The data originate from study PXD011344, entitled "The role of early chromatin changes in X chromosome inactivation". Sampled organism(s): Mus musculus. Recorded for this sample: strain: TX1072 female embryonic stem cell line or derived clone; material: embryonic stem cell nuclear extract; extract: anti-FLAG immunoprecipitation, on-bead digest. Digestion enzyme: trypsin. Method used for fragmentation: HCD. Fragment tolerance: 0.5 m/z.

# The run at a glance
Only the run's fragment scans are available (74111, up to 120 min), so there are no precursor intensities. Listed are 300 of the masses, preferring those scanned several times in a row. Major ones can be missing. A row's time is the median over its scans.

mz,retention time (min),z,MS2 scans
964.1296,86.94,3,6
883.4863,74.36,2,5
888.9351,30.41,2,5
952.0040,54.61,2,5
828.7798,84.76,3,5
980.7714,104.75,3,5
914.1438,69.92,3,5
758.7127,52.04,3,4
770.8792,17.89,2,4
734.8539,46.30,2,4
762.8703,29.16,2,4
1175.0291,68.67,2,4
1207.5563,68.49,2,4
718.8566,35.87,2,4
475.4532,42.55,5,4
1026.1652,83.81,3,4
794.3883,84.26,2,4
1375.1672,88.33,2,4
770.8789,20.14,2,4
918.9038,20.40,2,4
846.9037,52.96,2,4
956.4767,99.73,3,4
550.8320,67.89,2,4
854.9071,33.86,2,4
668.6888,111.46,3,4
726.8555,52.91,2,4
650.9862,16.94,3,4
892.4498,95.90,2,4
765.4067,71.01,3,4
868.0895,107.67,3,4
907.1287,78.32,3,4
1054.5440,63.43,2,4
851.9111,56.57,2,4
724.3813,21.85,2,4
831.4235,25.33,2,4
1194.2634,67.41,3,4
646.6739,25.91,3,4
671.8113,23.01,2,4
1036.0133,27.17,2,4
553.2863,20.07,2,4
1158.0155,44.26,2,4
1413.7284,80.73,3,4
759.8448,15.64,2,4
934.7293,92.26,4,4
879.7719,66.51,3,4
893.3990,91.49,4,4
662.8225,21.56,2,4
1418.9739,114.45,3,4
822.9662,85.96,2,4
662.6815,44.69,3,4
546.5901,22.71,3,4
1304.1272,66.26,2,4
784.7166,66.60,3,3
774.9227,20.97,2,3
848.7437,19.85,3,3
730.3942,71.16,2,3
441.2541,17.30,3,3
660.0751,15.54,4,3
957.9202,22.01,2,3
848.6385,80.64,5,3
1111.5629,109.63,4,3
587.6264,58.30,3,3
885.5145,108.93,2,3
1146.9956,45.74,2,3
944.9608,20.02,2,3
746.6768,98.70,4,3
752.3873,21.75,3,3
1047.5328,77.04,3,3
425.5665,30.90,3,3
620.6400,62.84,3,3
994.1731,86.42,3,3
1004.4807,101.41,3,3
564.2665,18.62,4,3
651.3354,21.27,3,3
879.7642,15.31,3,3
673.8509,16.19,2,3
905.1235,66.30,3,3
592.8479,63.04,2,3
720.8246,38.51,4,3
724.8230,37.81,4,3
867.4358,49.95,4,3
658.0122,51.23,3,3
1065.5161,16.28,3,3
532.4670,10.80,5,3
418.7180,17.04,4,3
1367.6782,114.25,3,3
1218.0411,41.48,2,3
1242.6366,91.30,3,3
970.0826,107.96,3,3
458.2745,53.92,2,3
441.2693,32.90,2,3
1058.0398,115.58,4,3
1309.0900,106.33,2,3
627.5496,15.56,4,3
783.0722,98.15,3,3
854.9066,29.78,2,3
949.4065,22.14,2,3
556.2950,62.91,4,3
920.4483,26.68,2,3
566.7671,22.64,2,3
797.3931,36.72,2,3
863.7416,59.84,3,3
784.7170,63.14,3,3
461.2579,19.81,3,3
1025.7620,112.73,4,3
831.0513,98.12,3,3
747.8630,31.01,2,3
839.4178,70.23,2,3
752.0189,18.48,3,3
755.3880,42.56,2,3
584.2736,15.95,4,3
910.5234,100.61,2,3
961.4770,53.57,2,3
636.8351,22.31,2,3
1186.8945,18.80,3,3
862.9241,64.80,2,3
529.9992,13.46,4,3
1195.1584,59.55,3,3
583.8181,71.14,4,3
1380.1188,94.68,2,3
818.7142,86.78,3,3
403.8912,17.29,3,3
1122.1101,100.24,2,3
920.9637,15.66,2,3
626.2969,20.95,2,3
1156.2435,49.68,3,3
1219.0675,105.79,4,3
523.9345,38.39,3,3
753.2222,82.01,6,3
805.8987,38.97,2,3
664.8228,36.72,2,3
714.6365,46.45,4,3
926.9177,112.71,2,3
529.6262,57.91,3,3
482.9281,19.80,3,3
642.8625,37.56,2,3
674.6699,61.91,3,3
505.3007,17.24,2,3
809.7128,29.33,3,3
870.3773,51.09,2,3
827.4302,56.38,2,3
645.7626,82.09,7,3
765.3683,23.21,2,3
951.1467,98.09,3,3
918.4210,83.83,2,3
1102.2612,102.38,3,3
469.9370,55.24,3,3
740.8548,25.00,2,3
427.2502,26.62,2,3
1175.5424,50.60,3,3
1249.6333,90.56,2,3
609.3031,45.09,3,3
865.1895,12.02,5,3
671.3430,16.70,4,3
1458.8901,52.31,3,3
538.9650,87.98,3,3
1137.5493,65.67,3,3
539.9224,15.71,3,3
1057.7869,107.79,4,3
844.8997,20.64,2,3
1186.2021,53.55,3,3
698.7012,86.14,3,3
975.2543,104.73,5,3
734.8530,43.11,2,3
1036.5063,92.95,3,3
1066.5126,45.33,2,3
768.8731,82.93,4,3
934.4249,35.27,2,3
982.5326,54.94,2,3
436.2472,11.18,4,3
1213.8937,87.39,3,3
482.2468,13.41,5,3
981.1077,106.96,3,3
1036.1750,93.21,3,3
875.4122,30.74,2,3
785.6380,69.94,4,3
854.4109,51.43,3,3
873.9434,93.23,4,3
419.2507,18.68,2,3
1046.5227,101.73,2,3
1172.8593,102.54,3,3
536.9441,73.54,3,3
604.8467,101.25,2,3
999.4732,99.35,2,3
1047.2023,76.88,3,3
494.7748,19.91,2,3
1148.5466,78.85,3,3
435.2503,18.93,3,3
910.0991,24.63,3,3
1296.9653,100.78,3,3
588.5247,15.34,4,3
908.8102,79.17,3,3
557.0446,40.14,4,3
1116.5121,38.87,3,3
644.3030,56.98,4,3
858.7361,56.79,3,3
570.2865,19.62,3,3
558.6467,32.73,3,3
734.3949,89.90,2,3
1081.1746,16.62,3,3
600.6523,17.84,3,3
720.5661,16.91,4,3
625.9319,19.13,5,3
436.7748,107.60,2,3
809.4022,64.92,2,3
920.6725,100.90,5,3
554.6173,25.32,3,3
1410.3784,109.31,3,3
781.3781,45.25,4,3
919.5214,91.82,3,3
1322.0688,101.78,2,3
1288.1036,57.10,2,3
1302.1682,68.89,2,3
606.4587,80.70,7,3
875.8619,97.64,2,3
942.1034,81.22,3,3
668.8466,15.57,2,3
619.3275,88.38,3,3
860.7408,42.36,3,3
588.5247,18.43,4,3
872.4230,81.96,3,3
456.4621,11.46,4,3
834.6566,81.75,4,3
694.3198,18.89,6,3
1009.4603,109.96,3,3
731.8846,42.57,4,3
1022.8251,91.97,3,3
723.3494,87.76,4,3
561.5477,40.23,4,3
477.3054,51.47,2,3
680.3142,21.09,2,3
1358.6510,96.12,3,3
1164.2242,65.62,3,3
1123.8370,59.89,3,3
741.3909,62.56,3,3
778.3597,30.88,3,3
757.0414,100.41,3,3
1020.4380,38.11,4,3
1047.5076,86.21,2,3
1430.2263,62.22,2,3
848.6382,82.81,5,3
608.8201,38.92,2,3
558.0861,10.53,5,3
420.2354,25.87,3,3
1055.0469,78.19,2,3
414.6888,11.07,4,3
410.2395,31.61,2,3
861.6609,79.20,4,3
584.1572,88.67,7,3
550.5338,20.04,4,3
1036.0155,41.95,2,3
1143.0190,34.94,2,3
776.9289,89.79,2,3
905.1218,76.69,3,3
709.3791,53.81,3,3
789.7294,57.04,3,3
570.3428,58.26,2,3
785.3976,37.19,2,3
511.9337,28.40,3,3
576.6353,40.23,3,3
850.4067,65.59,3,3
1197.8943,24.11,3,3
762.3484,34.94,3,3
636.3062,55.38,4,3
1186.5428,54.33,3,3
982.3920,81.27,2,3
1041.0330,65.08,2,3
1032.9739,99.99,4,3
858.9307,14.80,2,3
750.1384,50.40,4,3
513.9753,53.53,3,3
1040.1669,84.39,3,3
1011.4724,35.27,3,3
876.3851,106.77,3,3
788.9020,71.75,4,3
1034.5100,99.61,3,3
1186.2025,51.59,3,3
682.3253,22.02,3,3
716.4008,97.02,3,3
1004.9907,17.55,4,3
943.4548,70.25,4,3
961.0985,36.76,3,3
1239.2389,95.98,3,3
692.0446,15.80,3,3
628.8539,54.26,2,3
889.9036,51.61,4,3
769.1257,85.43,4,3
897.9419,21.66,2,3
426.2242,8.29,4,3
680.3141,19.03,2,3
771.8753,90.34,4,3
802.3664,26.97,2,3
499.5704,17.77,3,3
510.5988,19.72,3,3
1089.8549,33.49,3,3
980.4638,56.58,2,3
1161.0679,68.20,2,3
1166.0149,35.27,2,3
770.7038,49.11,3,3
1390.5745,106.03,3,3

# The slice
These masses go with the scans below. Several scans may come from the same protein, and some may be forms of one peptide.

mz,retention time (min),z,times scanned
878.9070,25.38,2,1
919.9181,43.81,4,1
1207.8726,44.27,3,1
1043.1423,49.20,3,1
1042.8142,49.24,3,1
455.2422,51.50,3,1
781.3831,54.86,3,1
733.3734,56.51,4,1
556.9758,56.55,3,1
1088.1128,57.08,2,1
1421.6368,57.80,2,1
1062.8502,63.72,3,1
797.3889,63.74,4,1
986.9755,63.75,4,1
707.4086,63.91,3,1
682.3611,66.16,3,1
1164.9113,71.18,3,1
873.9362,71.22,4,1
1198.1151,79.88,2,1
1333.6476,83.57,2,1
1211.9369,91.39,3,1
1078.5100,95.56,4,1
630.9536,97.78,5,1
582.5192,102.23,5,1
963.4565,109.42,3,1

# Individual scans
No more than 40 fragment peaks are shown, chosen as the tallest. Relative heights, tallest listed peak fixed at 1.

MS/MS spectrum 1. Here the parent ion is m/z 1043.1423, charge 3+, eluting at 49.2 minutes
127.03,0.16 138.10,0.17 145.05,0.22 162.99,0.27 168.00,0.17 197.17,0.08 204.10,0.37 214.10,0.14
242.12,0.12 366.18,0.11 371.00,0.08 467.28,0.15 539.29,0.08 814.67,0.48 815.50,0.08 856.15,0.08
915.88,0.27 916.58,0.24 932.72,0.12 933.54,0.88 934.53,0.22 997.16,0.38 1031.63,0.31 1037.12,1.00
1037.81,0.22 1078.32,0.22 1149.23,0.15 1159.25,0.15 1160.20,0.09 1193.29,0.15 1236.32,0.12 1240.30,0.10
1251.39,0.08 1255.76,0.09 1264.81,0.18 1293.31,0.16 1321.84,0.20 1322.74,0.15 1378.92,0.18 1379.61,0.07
Suggested sequence: QLEN(+0.98)GGGSSSESQTDRATAGMEPPSLFGSTK, very low, 35% / other, moderate, 65%
Annotation: 168.00 (y3^2 +STK), 539.29 (y5 +FG), 933.54 (y9), 467.28 (y9^2), 997.16 (y19^2), 1149.23 (y22^2 +SES), 1236.32 (y24^2 +SS), 1264.81 (y25^2 +G), 1293.31 (y26^2 +G), 1378.92 (y28^2 +N(+0.98)G), 242.12 (b2 +QL), 371.00 (b3 +E), 916.58 (y9-NH3), 1255.76 (y25-H2O^2), 214.10 (a2), 1321.84 (y27^2 or y13), 1037.12 (p-H2O^3), 934.53 (y9 13C)

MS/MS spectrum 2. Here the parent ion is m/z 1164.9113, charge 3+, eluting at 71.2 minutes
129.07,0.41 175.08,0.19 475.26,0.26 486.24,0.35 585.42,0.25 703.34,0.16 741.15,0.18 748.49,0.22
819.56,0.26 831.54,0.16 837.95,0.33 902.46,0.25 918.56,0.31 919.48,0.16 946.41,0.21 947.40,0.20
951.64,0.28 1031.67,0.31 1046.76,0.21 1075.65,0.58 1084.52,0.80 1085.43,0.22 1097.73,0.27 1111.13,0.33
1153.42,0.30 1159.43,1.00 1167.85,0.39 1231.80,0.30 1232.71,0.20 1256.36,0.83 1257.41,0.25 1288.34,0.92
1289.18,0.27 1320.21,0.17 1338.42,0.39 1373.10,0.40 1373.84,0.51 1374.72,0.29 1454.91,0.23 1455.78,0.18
Suggested sequence: LEKDVYAVLQLEAEEKEMQQSEAQIDTAQR, very high, 99%
Annotation: 175.08 (y1 +R), 475.26 (y4 +TAQ), 703.34 (y6 +ID), 831.54 (y7 +Q), 902.46 (y8 +A), 946.41 (y16^2), 1046.76 (y18^2 +AE), 1111.13 (y19^2 +E), 741.15 (y19^3), 1167.85 (y20^2 +L), 1288.34 (y22^2 +LQ), 1373.10 (y24^2 +AV), 1084.52 (y28^3), 486.24 (b4), 585.42 (b5 +V), 748.49 (b6 +Y), 819.56 (b7 +A), 918.56 (b8 +V), 1031.67 (y9 or b9), 1231.80 (y21^2 or b21^2), 1454.91 (y25^2 or b13-H2O), 919.48 (b8 13C)

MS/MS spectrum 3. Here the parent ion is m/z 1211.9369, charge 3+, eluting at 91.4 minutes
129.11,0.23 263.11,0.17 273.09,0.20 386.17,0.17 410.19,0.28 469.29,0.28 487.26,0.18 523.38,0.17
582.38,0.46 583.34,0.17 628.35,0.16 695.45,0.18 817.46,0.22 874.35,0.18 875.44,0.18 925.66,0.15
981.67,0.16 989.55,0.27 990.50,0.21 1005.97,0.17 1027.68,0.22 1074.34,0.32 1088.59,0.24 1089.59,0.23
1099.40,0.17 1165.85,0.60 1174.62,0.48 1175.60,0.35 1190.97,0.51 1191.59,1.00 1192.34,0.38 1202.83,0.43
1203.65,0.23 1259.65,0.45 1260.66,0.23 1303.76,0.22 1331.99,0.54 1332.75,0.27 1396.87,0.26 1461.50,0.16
Suggested sequence: GSQLTILEEGSNSGLGEETNDAQKPGFLN(+0.98)ELLSGK, moderate, 65% / GSQLTILEEGSNSGLGEETNDAQKPGFLNELLSGK via the M+1 peak, very low, 15% / other, very low, 20%
A deamidated peptide is hard to tell from a heavier isotope of the unmodified one.
Annotation, taking the likeliest candidate: 874.35 (y8), 981.67 (y18^2), 1074.34 (y20^2 +GE), 1202.83 (y23^2 +SGL), 1331.99 (y26^2 +GSN), 1396.87 (y27^2 +E), 1461.50 (y28^2 +E), 273.09 (b3 +GSQ), 386.17 (b4 +L), 487.26 (b5 +T), 1165.85 (b23^2), 129.11 (y1-H2O), 628.35 (y6-H2O), 469.29 (b5-H2O), 582.38 (b6-H2O), 695.45 (b7-H2O), 1303.76 (y12 or y25^2)

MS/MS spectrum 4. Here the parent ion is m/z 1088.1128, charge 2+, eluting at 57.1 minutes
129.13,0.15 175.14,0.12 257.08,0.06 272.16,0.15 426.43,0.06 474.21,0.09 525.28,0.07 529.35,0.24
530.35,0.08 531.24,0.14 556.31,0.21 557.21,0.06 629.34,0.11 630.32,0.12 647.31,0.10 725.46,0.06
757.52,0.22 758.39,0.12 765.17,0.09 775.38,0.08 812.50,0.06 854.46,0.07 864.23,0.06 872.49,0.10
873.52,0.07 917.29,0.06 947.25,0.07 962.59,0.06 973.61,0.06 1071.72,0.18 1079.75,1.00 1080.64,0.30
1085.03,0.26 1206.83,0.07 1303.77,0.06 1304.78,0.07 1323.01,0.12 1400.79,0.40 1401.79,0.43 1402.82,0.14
Suggested sequence: QQSFGVKPPPSPLSPVPSVVK, high, 90%
Annotation: 529.35 (y5), 725.46 (y7 +PV), 812.50 (y8 +S), 1206.83 (y12), 1303.77 (y13 +P), 1400.79 (y14 +P), 765.17 (y15^2 +K), 257.08 (b2 +QQ), 647.31 (b6), 775.38 (b7 +K), 872.49 (b8 +P), 129.13 (y1-H2O), 474.21 (b4-NH3), 531.24 (b5-NH3), 629.34 (b6-H2O), 630.32 (b6-NH3), 757.52 (b7-H2O), 854.46 (b8-H2O), 530.35 (y5 13C), 873.52 (b8 13C), 1401.79 (y14 13C)

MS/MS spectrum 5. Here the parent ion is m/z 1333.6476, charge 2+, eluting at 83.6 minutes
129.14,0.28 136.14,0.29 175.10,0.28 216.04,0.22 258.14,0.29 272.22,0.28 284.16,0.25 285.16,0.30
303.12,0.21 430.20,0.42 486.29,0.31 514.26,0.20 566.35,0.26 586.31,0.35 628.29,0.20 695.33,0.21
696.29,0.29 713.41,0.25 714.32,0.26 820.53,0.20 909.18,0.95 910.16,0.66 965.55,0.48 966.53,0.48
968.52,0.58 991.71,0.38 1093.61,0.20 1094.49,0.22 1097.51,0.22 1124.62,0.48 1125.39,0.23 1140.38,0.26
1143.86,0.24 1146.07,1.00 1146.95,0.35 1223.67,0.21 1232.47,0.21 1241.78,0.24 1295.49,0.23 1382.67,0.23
Suggested sequence: TNSVESLPELLTSDSEGSYAGVASPR, high, 90%
Annotation: 175.10 (y1 +R), 272.22 (y2 +P), 430.20 (y4 +AS), 586.31 (y6 +GV), 820.53 (y8 +YA), 1093.61 (y11 +EGS), 1295.49 (y13 +DS), 1382.67 (y14 +S), 968.52 (y19^2), 216.04 (b2 +TN), 303.12 (b3 +S), 285.16 (b3-H2O), 514.26 (b5-NH3), 713.41 (b7-H2O), 714.32 (b7-NH3), 136.14 (Imm-Y)

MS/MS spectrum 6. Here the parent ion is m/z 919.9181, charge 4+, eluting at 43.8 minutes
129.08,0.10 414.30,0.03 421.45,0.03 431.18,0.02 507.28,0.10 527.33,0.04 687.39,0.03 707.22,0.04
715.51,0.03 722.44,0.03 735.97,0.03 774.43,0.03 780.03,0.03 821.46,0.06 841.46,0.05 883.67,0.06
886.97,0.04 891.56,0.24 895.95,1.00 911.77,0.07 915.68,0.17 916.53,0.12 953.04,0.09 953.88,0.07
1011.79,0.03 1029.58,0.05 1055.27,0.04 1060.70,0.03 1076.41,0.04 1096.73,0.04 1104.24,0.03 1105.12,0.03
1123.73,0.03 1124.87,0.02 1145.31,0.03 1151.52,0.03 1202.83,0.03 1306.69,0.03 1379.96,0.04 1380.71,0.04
Suggested sequence: KYSDVEVPASVTGHSFASDGDSGTCS(+79.97)PLRHSFQK, low, 40% / KYSDVEVPASVTGHSFASDGDS(+79.97)GTCSPLRHSFQK, very low, 15% / KYSDVEVPASVTGHSFASDGDSGTCSPLRHS(+79.97)FQK, very low, 10% / KYSDVEVPASVTGHSFAS(+79.97)DGDSGTCSPLRHSFQK, very low, 5% / other, very low, 30%
Too few site-determining ions to place the modification firmly.
Annotation, taking the likeliest candidate: 507.28 (y8^2), 1060.70 (y19^2), 1104.24 (y20^2 +S), 953.04 (y27^3), 722.44 (b6), 821.46 (b7 +V), 1076.41 (b10 +PAS), 735.97 (b14^2), 129.08 (y1-H2O), 715.51 (y13-H3PO4^2), 1011.79 (y19-H3PO4^2), 1055.27 (y20-H3PO4^2), 1202.83 (y23-H3PO4^2)

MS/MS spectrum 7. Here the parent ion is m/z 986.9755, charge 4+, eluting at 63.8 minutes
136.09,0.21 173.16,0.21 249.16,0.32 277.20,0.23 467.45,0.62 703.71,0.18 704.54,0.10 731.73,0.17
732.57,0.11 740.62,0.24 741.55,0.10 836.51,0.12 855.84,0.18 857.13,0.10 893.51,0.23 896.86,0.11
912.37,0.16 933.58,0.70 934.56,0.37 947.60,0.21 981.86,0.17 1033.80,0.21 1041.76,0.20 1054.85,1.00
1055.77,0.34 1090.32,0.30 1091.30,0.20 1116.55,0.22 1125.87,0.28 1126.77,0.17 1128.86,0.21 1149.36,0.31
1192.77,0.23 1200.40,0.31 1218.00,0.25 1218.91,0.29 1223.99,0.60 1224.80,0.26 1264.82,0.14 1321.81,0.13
Suggested sequence: YLATIEKQLENGGGSSSESQTDRATAGMEPPSLFGSTK, high, 90%
Annotation: 836.51 (y8), 933.58 (y9 +P), 467.45 (y9^2), 1149.36 (y22^2), 1192.77 (y23^2 +S), 1264.82 (y25^2 +GS), 1128.86 (y33^3), 1200.40 (y35^3 +TI), 1223.99 (y36^3 +A), 277.20 (b2 +YL), 947.60 (b8), 249.16 (a2), 1321.81 (y13 or y27^2), 136.09 (Imm-Y), 934.56 (y9 13C)

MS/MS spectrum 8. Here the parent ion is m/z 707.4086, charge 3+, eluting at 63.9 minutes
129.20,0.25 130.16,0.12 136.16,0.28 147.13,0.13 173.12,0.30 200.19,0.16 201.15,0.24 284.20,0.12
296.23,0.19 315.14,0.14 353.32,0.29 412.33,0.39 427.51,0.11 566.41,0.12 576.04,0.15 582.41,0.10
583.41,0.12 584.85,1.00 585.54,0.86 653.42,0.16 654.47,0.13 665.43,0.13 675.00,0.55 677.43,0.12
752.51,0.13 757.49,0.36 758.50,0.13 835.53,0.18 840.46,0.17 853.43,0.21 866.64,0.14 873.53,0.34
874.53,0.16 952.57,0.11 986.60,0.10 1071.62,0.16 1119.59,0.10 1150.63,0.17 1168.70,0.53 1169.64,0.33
Suggested sequence: TVSPVVAQAVPPTPAPPVPPAK, very high, 99%
Annotation: 147.13 (y1 +K), 315.14 (y3 +PA), 412.33 (y4 +P), 353.32 (y7^2 +PPV), 873.53 (y9 +PA), 1071.62 (y11 +PT), 1168.70 (y12 +P), 584.85 (y12^2), 201.15 (b2 +TV), 583.41 (b6), 853.43 (b9 +AQA), 952.57 (b10 +V), 129.20 (y1-H2O), 200.19 (y2-H2O), 1150.63 (y12-H2O), 576.04 (y12-H2O^2), 835.53 (b9-H2O), 173.12 (a2), 874.53 (y9 13C), 1169.64 (y12 13C)

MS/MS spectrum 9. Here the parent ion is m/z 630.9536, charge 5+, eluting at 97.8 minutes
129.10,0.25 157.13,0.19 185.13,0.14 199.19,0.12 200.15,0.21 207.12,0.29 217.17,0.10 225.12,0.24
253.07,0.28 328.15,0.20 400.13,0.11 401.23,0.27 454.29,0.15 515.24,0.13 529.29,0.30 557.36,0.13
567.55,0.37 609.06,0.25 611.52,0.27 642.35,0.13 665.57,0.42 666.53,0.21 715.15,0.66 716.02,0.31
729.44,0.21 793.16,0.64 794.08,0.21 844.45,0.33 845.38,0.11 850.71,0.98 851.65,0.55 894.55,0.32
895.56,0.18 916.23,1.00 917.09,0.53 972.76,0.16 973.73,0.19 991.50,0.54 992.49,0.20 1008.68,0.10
Suggested sequence: LKVILPDDIGAALMDGVVLCHLANHIRPR via the M+1 peak, moderate, 75% / other, very low, 25%
Annotation: 557.36 (y9^2), 609.06 (y10^2 +C), 665.57 (y11^2 +L), 793.16 (y14^2 +GVV), 529.29 (y14^3), 850.71 (y15^2 +D), 916.23 (y16^2 +M), 972.76 (y17^2 +L), 454.29 (b4), 894.55 (b8), 157.13 (y1-H2O), 225.12 (b2-NH3), 567.55 (b5 or y15^3), 715.15 (y20^3 or y12^2), 895.56 (b8 13C)

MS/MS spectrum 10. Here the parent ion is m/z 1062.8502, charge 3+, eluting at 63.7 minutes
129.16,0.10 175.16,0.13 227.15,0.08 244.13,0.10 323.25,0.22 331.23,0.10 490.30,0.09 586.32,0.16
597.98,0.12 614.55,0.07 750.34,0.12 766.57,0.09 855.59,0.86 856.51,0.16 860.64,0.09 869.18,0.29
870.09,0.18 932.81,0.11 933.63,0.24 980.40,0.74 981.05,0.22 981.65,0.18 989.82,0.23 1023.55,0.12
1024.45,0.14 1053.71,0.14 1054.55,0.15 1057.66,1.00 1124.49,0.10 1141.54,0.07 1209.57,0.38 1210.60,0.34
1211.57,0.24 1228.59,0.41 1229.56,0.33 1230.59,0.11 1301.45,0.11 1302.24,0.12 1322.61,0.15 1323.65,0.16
Suggested sequence: SRSPGTPAGEGSGSPPKWQIGEQEFEALMR, high, 90%
Annotation: 175.16 (y1 +R), 490.30 (y4 +ALM), 1023.55 (y8), 1209.57 (y10 +GE), 1322.61 (y11 +I), 1301.45 (y24^2), 244.13 (b2 +SR), 331.23 (b3 +S), 586.32 (b6 +PGT), 1141.54 (b13), 1228.59 (b14 +S), 614.55 (b14^2), 869.18 (b18^2), 932.81 (b19^2 +Q), 989.82 (b20^2 +I), 227.15 (b2-NH3), 1124.49 (b13-NH3 or y20^2), 1210.60 (y10 13C), 1229.56 (b14 13C)

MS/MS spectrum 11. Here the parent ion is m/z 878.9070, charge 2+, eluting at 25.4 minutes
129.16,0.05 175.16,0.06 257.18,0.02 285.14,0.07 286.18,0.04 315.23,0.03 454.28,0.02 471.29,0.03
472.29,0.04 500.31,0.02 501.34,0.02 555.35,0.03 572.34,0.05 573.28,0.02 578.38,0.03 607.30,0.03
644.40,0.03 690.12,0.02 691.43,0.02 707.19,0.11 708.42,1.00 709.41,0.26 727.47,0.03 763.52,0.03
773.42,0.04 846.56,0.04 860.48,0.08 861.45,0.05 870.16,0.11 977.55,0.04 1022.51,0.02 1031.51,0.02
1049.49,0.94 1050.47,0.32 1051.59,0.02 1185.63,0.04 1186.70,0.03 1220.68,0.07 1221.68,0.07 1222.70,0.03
Suggested sequence: ASRQEYGAADPGFTMR, high, 90%
Annotation: 175.16 (y1 +R), 708.42 (y6), 1022.51 (y10), 315.23 (b3 +ASR), 572.34 (b5 +QE), 1049.49 (b10), 691.43 (y6-NH3), 555.35 (b5-NH3), 846.56 (b8-NH3), 1031.51 (b10-H2O), 870.16 (p-H2O^2), 573.28 (b5 13C), 709.41 (y6 13C), 1050.47 (b10 13C)

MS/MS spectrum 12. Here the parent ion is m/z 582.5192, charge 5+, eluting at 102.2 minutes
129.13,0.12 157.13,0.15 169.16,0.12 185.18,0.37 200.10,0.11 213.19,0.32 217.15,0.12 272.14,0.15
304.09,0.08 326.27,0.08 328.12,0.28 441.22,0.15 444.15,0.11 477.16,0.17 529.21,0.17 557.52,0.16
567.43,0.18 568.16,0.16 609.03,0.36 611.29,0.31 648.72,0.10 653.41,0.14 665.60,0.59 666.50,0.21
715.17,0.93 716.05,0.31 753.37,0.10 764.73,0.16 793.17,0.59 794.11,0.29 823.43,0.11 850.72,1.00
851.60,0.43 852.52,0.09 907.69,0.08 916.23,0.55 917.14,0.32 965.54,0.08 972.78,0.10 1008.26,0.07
Suggested sequence: VILPDDIGAALMDGVVLCHLANHIRPR, very high, 99%
Annotation: 272.14 (y2 +PR), 557.52 (y9^2), 609.03 (y10^2 +C), 665.60 (y11^2 +L), 764.73 (y13^2 +VV), 793.17 (y14^2 +G), 529.21 (y14^3), 850.72 (y15^2 +D), 567.43 (y15^3), 916.23 (y16^2 +M), 611.29 (y16^3), 972.78 (y17^2 +L), 648.72 (y17^3), 1008.26 (y18^2 +A), 213.19 (b2 +VI), 326.27 (b3 +L), 653.41 (b6 +PDD), 823.43 (b8 +IG), 965.54 (b10 +AA), 157.13 (y1-H2O), 185.18 (a2), 715.17 (y12^2 or y20^3)

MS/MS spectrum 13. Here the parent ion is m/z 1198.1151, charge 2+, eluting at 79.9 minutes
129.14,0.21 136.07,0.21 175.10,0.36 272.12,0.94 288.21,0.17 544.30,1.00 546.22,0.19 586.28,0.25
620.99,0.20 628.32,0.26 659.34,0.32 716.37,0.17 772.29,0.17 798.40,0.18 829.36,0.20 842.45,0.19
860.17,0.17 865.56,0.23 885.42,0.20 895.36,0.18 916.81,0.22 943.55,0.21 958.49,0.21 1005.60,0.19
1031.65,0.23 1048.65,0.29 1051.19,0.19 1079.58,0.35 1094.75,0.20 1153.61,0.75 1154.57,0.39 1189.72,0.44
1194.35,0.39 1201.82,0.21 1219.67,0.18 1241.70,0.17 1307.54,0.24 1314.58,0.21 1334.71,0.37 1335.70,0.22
Suggested sequence: EAVYTLGLNGGQLGHLLDPNGEK, high, 90%
Annotation: 544.30 (y5), 659.34 (y6 +D), 772.29 (y7 +L), 885.42 (y8 +L), 1079.58 (y10 +GH), 916.81 (y18^2), 1048.65 (y20^2 +YT), 129.14 (y1-H2O), 1005.60 (y9-NH3), 546.22 (b5-H2O), 716.37 (b7-H2O), 829.36 (b8-H2O), 943.55 (b9-H2O), 272.12 (a3), 860.17 (y17^2 or b17-H2O^2), 136.07 (Imm-Y)

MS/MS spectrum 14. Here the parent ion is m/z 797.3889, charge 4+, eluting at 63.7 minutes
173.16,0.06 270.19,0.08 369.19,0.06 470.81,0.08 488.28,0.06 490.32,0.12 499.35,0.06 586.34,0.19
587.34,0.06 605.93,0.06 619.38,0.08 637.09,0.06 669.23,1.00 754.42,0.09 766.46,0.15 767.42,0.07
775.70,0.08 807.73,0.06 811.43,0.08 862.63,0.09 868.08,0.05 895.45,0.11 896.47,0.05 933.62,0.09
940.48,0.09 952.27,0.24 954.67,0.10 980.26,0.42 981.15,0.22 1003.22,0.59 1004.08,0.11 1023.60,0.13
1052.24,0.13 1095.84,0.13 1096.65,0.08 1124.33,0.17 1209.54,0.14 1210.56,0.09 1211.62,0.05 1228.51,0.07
Same neutral mass as scan 10, at another charge and at about the same time. Recurring here: that scan's b6, b14, y4 and y10.
Suggested sequence: SRSPGTPAGEGSGSPPKWQIGEQEFEALMR, high, 90%
Annotation: 490.32 (y4), 619.38 (y5 +E), 766.46 (y6 +F), 895.45 (y7 +E), 1209.54 (y10 +GEQ), 980.26 (y16^2), 1052.24 (y18^2 +GS), 1095.84 (y19^2 +S), 1124.33 (y20^2 +G), 868.08 (y24^3), 586.34 (b6), 754.42 (b8 +PA), 811.43 (b9 +G), 940.48 (b10 +E), 470.81 (b10^2), 499.35 (b11^2 +G), 1228.51 (b14 +SGS), 807.73 (b24^3), 1023.60 (y8 or y17^2), 587.34 (b6 13C), 767.42 (y6 13C), 896.47 (y7 13C)

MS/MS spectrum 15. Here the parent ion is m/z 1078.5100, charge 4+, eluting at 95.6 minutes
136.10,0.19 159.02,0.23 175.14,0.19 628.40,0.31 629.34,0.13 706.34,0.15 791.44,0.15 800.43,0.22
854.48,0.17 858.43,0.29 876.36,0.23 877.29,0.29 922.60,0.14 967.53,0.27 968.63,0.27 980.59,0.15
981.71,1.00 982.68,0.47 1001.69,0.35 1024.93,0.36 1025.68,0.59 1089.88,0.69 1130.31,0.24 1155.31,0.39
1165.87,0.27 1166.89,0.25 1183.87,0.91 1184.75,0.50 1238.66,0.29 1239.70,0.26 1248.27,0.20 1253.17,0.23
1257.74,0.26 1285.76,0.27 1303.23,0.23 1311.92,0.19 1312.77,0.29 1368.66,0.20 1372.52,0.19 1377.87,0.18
Suggested sequence: IPQDSIAEIYNQWEEQGMESPLPAEDDNAIREHLCIR via the M+1 peak, high, 85% / other, very low, 15%
Annotation: 175.14 (y1 +R), 876.36 (y15^2), 981.71 (y17^2 +PL), 1024.93 (y18^2 +S), 1089.88 (y19^2 +E), 1155.31 (y20^2 +M), 1183.87 (y21^2 +G), 1311.92 (y23^2 +EQ), 854.48 (b8), 967.53 (b9 +I), 1372.52 (b12 +YNQ), 1001.69 (b17^2), 1238.66 (y22-H2O^2), 1303.23 (y23-H2O^2), 136.10 (Imm-Y), 159.02 (Imm-W)

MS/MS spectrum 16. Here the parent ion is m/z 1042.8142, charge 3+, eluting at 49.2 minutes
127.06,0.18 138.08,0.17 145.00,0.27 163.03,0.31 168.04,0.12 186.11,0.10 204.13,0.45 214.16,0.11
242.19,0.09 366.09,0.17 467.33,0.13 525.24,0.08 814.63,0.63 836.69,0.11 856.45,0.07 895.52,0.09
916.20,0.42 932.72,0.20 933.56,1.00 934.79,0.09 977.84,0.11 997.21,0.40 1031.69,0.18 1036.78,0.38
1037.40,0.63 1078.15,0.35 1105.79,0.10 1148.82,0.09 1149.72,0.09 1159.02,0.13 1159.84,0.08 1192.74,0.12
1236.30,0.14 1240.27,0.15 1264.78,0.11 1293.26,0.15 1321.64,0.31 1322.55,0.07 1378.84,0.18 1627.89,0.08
Relative to scan 7, the neutral mass is about 818.45 Da lighter. Shared peaks include scan 7's y8, y23^2 and y25^2.
Suggested sequence: QLENGGGSSSESQTDRATAGMEPPSLFGSTK, high, 90%
Annotation: 168.04 (y3^2 +STK), 836.69 (y8), 1321.64 (y13), 997.21 (y19^2), 1105.79 (y21^2 +ES), 1148.82 (y22^2 +S), 1192.74 (y23^2 +S), 1236.30 (y24^2 +S), 1264.78 (y25^2 +G), 1293.26 (y26^2 +G), 1378.84 (y28^2 +NG), 242.19 (b2 +QL), 186.11 (b3^2 +E), 856.45 (y26-H2O^3), 525.24 (b5-NH3), 214.16 (a2), 467.33 (y9^2 or b4-H2O), 933.56 (y9 or y18^2), 1036.78 (p-H2O^3), 1322.55 (y13 13C)

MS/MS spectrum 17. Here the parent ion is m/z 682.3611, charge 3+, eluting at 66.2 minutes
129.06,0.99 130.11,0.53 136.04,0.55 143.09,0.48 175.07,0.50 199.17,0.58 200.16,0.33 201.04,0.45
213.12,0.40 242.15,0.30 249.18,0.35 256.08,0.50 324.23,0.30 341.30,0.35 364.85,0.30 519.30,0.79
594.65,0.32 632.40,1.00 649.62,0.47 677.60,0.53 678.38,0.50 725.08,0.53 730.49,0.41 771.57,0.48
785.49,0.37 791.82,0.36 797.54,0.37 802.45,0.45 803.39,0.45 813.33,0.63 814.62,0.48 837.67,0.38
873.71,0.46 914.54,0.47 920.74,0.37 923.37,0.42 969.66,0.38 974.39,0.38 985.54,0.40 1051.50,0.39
Suggested sequence: SLDRALEEAGNSGILSLSGR, high, 90%
Annotation: 175.07 (y1 +R), 519.30 (y5), 632.40 (y6 +L), 802.45 (y8 +GI), 923.37 (y18^2), 201.04 (b2 +SL), 785.49 (b7), 914.54 (b8 +E), 985.54 (b9 +A)

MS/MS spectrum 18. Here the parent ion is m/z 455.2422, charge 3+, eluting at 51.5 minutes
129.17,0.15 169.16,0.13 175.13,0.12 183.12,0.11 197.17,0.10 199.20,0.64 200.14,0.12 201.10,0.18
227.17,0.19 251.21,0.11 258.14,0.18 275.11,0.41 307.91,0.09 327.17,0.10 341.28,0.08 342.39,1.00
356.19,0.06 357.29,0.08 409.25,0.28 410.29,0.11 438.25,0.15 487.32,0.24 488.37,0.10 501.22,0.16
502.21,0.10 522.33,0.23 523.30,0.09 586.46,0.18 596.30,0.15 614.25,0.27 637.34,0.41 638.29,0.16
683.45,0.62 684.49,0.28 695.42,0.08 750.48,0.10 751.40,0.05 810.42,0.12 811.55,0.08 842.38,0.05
Suggested sequence: HHPELLDLFSR, very high, 99%
Annotation: 175.13 (y1 +R), 409.25 (y3 +FS), 522.33 (y4 +L), 637.34 (y5 +D), 750.48 (y6 +L), 275.11 (b2 +HH), 501.22 (b4 +PE), 251.21 (b4^2), 307.91 (b5^2 +L), 842.38 (b7 +LD), 596.30 (b5-H2O), 586.46 (b10-H2O^2), 614.25 (b5 or y10^2), 410.29 (y3 13C), 523.30 (y4 13C), 638.29 (y5 13C), 751.40 (y6 13C)

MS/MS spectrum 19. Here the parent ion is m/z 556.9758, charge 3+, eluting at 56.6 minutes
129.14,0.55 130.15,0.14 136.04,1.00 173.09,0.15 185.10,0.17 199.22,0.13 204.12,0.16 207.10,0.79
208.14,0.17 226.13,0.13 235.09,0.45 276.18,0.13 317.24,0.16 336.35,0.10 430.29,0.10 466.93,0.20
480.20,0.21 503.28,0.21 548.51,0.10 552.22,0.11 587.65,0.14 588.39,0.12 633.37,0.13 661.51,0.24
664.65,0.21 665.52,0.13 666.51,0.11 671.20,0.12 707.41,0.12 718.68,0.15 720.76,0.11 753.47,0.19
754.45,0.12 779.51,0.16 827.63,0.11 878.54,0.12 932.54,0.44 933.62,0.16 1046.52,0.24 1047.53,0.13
Suggested sequence: YALFKNPQNYLLGK, very high, 99%
Annotation: 204.12 (y2 +GK), 317.24 (y3 +L), 430.29 (y4 +L), 707.41 (y6 +NY), 932.54 (y8 +PQ), 466.93 (y8^2), 1046.52 (y9 +N), 661.51 (y11^2 +FK), 235.09 (b2 +YA), 129.14 (y1-H2O), 207.10 (a2), 136.04 (Imm-Y), 933.62 (y8 13C), 1047.53 (y9 13C)

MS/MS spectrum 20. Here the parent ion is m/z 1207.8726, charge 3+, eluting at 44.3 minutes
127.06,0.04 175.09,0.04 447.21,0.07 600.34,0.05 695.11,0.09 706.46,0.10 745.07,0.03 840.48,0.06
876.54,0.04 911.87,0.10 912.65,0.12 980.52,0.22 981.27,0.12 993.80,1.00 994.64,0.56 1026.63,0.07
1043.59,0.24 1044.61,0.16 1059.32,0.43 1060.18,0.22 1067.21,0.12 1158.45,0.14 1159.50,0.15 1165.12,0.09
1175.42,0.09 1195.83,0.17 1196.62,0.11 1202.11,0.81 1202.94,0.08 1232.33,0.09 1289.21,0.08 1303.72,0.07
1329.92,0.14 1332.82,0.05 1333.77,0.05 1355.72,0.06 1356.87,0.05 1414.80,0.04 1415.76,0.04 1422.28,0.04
Suggested sequence: RMPSQPLTDSMEDFYPNKNHGPDSGIGSDNGEK via the M+1 peak, low, 50% / RMPSQPLTDSMEDFYPNKN(+0.98)HGPDSGIGSDNGEK, very low, 20% / RMPSQPLTDSMEDFYPN(+0.98)KNHGPDSGIGSDNGEK, very low, 20%
A deamidated peptide is hard to tell from a heavier isotope of the unmodified one.
Annotation, taking the likeliest candidate: 447.21 (y4), 706.46 (y7 +GSD), 876.54 (y9 +GI), 1175.42 (y12 +PDS), 1232.33 (y13 +G), 911.87 (y18^2), 993.80 (y19^2 +Y), 1067.21 (y20^2 +F), 600.34 (b5), 1026.63 (b9), 745.07 (b13^2), 1329.92 (b23^2), 1158.45 (y12-NH3), 1289.21 (y24-H2O^2)

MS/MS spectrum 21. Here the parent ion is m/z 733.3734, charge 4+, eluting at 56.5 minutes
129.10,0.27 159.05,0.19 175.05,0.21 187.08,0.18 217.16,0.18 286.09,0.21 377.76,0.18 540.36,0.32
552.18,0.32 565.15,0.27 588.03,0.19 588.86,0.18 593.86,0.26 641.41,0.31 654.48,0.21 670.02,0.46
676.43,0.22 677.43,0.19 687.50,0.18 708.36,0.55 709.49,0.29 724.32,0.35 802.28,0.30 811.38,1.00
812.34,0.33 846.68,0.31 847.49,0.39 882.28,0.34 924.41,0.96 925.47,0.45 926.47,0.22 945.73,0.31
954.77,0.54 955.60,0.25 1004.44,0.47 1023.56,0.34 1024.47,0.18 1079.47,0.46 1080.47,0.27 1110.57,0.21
Suggested sequence: IREQNLQDIKTAGPQSQVLCGVMMDR, very high, 99%
Annotation: 175.05 (y1 +R), 552.18 (y4 +MMD), 708.36 (y6 +GV), 811.38 (y7 +C), 924.41 (y8 +L), 1023.56 (y9 +V), 802.28 (y22^3), 641.41 (b5), 377.76 (b6^2 +L), 1110.57 (b9 +QDI), 565.15 (b15^3), 954.77 (b17^2 +SQ), 1004.44 (b18^2 +V), 670.02 (b18^3), 945.73 (b17-H2O^2), 846.68 (y16^2 or b15^2), 709.49 (y6 13C), 812.34 (y7 13C), 925.47 (y8 13C), 1024.47 (y9 13C)

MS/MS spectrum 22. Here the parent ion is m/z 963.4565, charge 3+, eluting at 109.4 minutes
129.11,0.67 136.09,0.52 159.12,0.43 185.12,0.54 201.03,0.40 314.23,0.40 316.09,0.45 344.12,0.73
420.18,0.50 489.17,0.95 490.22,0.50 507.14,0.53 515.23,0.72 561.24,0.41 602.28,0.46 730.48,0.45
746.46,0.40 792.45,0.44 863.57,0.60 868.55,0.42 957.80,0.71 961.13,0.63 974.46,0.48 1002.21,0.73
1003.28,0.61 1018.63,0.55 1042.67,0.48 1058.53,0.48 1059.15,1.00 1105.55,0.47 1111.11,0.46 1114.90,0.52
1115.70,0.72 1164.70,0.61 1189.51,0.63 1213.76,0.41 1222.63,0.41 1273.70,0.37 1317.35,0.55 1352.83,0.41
Suggested sequence: PSASCDVLLDDIEDIISQEDSKPQDR, high, 90%
Annotation: 515.23 (y4), 730.48 (y6 +SK), 974.46 (y8 +ED), 1189.51 (y10 +SQ), 1002.21 (y17^2), 1058.53 (y18^2 +L), 1164.70 (y20^2 +VL), 1273.70 (y22^2 +CD), 1317.35 (y23^2 +S), 1352.83 (y24^2 +A), 185.12 (b2 +PS), 561.24 (b6)

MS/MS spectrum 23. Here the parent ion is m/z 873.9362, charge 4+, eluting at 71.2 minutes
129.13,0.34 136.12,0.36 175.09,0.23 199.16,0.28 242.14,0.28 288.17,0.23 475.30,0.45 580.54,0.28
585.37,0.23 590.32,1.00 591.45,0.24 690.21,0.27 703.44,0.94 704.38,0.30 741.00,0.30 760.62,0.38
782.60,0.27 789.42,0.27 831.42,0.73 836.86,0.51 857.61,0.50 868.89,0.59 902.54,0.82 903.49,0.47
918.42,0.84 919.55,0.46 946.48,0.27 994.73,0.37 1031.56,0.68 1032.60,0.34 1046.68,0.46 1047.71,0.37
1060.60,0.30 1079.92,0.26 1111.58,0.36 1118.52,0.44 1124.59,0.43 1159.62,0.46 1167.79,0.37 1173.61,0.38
Same neutral mass as scan 2, at another charge and at about the same time. The peaks in common include scan 2's y4, y6, y7, y8, y16^2, y18^2, y19^3 and y20^2.
Suggested sequence: LEKDVYAVLQLEAEEKEMQQSEAQIDTAQR, very high, 99%
Annotation: 175.09 (y1 +R), 475.30 (y4 +TAQ), 590.32 (y5 +D), 703.44 (y6 +I), 831.42 (y7 +Q), 902.54 (y8 +A), 1118.52 (y10 +SE), 946.48 (y16^2), 1046.68 (y18^2 +AE), 741.00 (y19^3 +E), 1167.79 (y20^2 +L), 585.37 (b5), 918.42 (b8 +YAV), 1159.62 (b10 +LQ), 580.54 (b10^2), 994.73 (b17^2), 1031.56 (y9 or b9), 136.12 (Imm-Y), 591.45 (y5 13C), 704.38 (y6 13C), 903.49 (y8 13C), 919.55 (b8 13C)

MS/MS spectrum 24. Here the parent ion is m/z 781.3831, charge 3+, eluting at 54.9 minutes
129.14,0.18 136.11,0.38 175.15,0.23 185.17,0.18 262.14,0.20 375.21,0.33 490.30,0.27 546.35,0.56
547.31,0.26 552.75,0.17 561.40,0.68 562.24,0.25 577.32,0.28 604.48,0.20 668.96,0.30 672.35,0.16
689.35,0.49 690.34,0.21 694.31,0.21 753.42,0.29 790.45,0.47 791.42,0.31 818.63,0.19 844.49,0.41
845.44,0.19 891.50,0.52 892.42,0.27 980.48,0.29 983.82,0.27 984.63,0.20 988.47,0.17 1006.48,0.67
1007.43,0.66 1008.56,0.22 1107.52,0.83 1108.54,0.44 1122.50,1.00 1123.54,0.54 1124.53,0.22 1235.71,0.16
Suggested sequence: LREFPGSGYDLTDTTQADLSR, very high, 99%
Annotation: 175.15 (y1 +R), 262.14 (y2 +S), 375.21 (y3 +L), 490.30 (y4 +D), 561.40 (y5 +A), 689.35 (y6 +Q), 790.45 (y7 +T), 891.50 (y8 +T), 1006.48 (y9 +D), 1107.52 (y10 +T), 546.35 (b4), 844.49 (b8), 1122.50 (b10 +YD), 1235.71 (b11 +L), 668.96 (b12^2 +T), 672.35 (y6-NH3), 988.47 (y9-H2O), 552.75 (b10-H2O^2), 818.63 (b15-H2O^2), 136.11 (Imm-Y), 547.31 (b4 13C), 562.24 (y5 13C), 690.34 (y6 13C), 791.42 (y7 13C), 845.44 (b8 13C), 892.42 (y8 13C), 1108.54 (y10 13C), 1123.54 (b10 13C)

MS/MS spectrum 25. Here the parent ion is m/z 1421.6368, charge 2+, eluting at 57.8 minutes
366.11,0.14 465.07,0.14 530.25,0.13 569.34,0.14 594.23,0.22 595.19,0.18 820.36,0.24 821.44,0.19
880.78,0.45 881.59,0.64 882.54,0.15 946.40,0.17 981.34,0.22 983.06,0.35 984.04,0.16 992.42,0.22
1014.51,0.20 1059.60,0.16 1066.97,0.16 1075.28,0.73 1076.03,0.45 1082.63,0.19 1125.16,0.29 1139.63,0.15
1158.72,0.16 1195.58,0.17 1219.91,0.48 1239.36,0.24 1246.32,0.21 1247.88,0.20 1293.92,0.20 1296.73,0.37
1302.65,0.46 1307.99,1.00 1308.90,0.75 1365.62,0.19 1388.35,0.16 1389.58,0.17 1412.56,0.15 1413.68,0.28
Suggested sequence: YSDVEVPASVTGHSFASDGDSGTCSPLR via the M+1 peak, high, 85% / other, very low, 15%
Annotation: 820.36 (y8), 992.42 (y10 +GD), 1412.56 (y14), 1075.28 (y22^2), 366.11 (b3 +YSD), 465.07 (b4 +V), 594.23 (b5 +E)

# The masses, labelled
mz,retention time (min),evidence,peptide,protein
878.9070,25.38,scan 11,ASRQEYGAADPGFTMR,Lrch2
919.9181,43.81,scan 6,KYSDVEVPASVTGHSFASDGDSGTCS(+79.97)PLRHSFQK (only a guess),"Add1, if the peptide is right"
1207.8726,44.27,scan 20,RMPSQPLTDSMEDFYPNKNHGPDSGIGSDNGEK via the M+1 peak (uncertain),Lrch2
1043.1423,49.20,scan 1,QLEN(+0.98)GGGSSSESQTDRATAGMEPPSLFGSTK (only a guess),"Nup50, if the peptide is right"
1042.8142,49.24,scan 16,QLENGGGSSSESQTDRATAGMEPPSLFGSTK,Nup50
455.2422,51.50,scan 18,HHPELLDLFSR,Ibtk
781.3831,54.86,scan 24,LREFPGSGYDLTDTTQADLSR,Lrch2
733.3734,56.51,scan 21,IREQNLQDIKTAGPQSQVLCGVMMDR,Add1
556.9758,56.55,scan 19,YALFKNPQNYLLGK,Raph1
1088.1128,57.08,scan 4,QQSFGVKPPPSPLSPVPSVVK,Raph1
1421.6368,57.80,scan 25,YSDVEVPASVTGHSFASDGDSGTCSPLR via the M+1 peak,Add1
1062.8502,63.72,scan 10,SRSPGTPAGEGSGSPPKWQIGEQEFEALMR,Add1
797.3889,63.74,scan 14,SRSPGTPAGEGSGSPPKWQIGEQEFEALMR,Add1
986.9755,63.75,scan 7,YLATIEKQLENGGGSSSESQTDRATAGMEPPSLFGSTK,Nup50
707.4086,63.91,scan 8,TVSPVVAQAVPPTPAPPVPPAK,Raph1
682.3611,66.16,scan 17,SLDRALEEAGNSGILSLSGR,Lrch2
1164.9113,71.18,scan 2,LEKDVYAVLQLEAEEKEMQQSEAQIDTAQR,Ddx27
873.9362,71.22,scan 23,LEKDVYAVLQLEAEEKEMQQSEAQIDTAQR,Ddx27
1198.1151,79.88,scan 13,EAVYTLGLNGGQLGHLLDPNGEK,Ibtk
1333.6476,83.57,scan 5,TNSVESLPELLTSDSEGSYAGVASPR,Ibtk
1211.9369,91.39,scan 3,GSQLTILEEGSNSGLGEETNDAQKPGFLN(+0.98)ELLSGK (uncertain),"Knl1, if the peptide is right"
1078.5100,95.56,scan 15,IPQDSIAEIYNQWEEQGMESPLPAEDDNAIREHLCIR via the M+1 peak,Nup107
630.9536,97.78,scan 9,LKVILPDDIGAALMDGVVLCHLANHIRPR via the M+1 peak (uncertain),"Lrch2, if the peptide is right"
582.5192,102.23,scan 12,VILPDDIGAALMDGVVLCHLANHIRPR,Lrch2
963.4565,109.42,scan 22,PSASCDVLLDDIEDIISQEDSKPQDR,Cdkal1

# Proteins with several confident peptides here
- Scans 4, 8 and 19: 3 peptides of Ras association (RalGDS/AF-6) and pleckstrin homology domains 1 (Raph1, F2Z3U3). These scans cover residues 358-371, 798-819 and 848-868 of its 1266 residues.
- Scans 5, 13 and 18: 3 peptides of Inhibitor of Bruton tyrosine kinase (Ibtk, Q6ZPR6). These scans cover residues 164-174, 302-324 and 1017-1042 of its 1352 residues.
- Scans 7 and 16: 2 peptides of Nuclear pore complex protein Nup50 (Nup50, Q9JIH2). These scans cover residues 192-229 of its 466 residues. Scan 1 may belong here too.
- Scans 10, 14, 21 and 25: 3 peptides of Alpha-adducin (Add1, Q9QYC0). These scans cover residues 353-382, 407-434 and 506-531 of its 735 residues. Scan 6 may belong here too.
- Scans 11, 12, 17, 20 and 24: 5 peptides of Leucine-rich repeat and calponin homology domain-containing protein 2 (Lrch2, Q3UMG5). These scans cover residues 87-106, 108-128, 332-364, 629-644 and 670-696 of its 773 residues. Scan 9 may belong here too.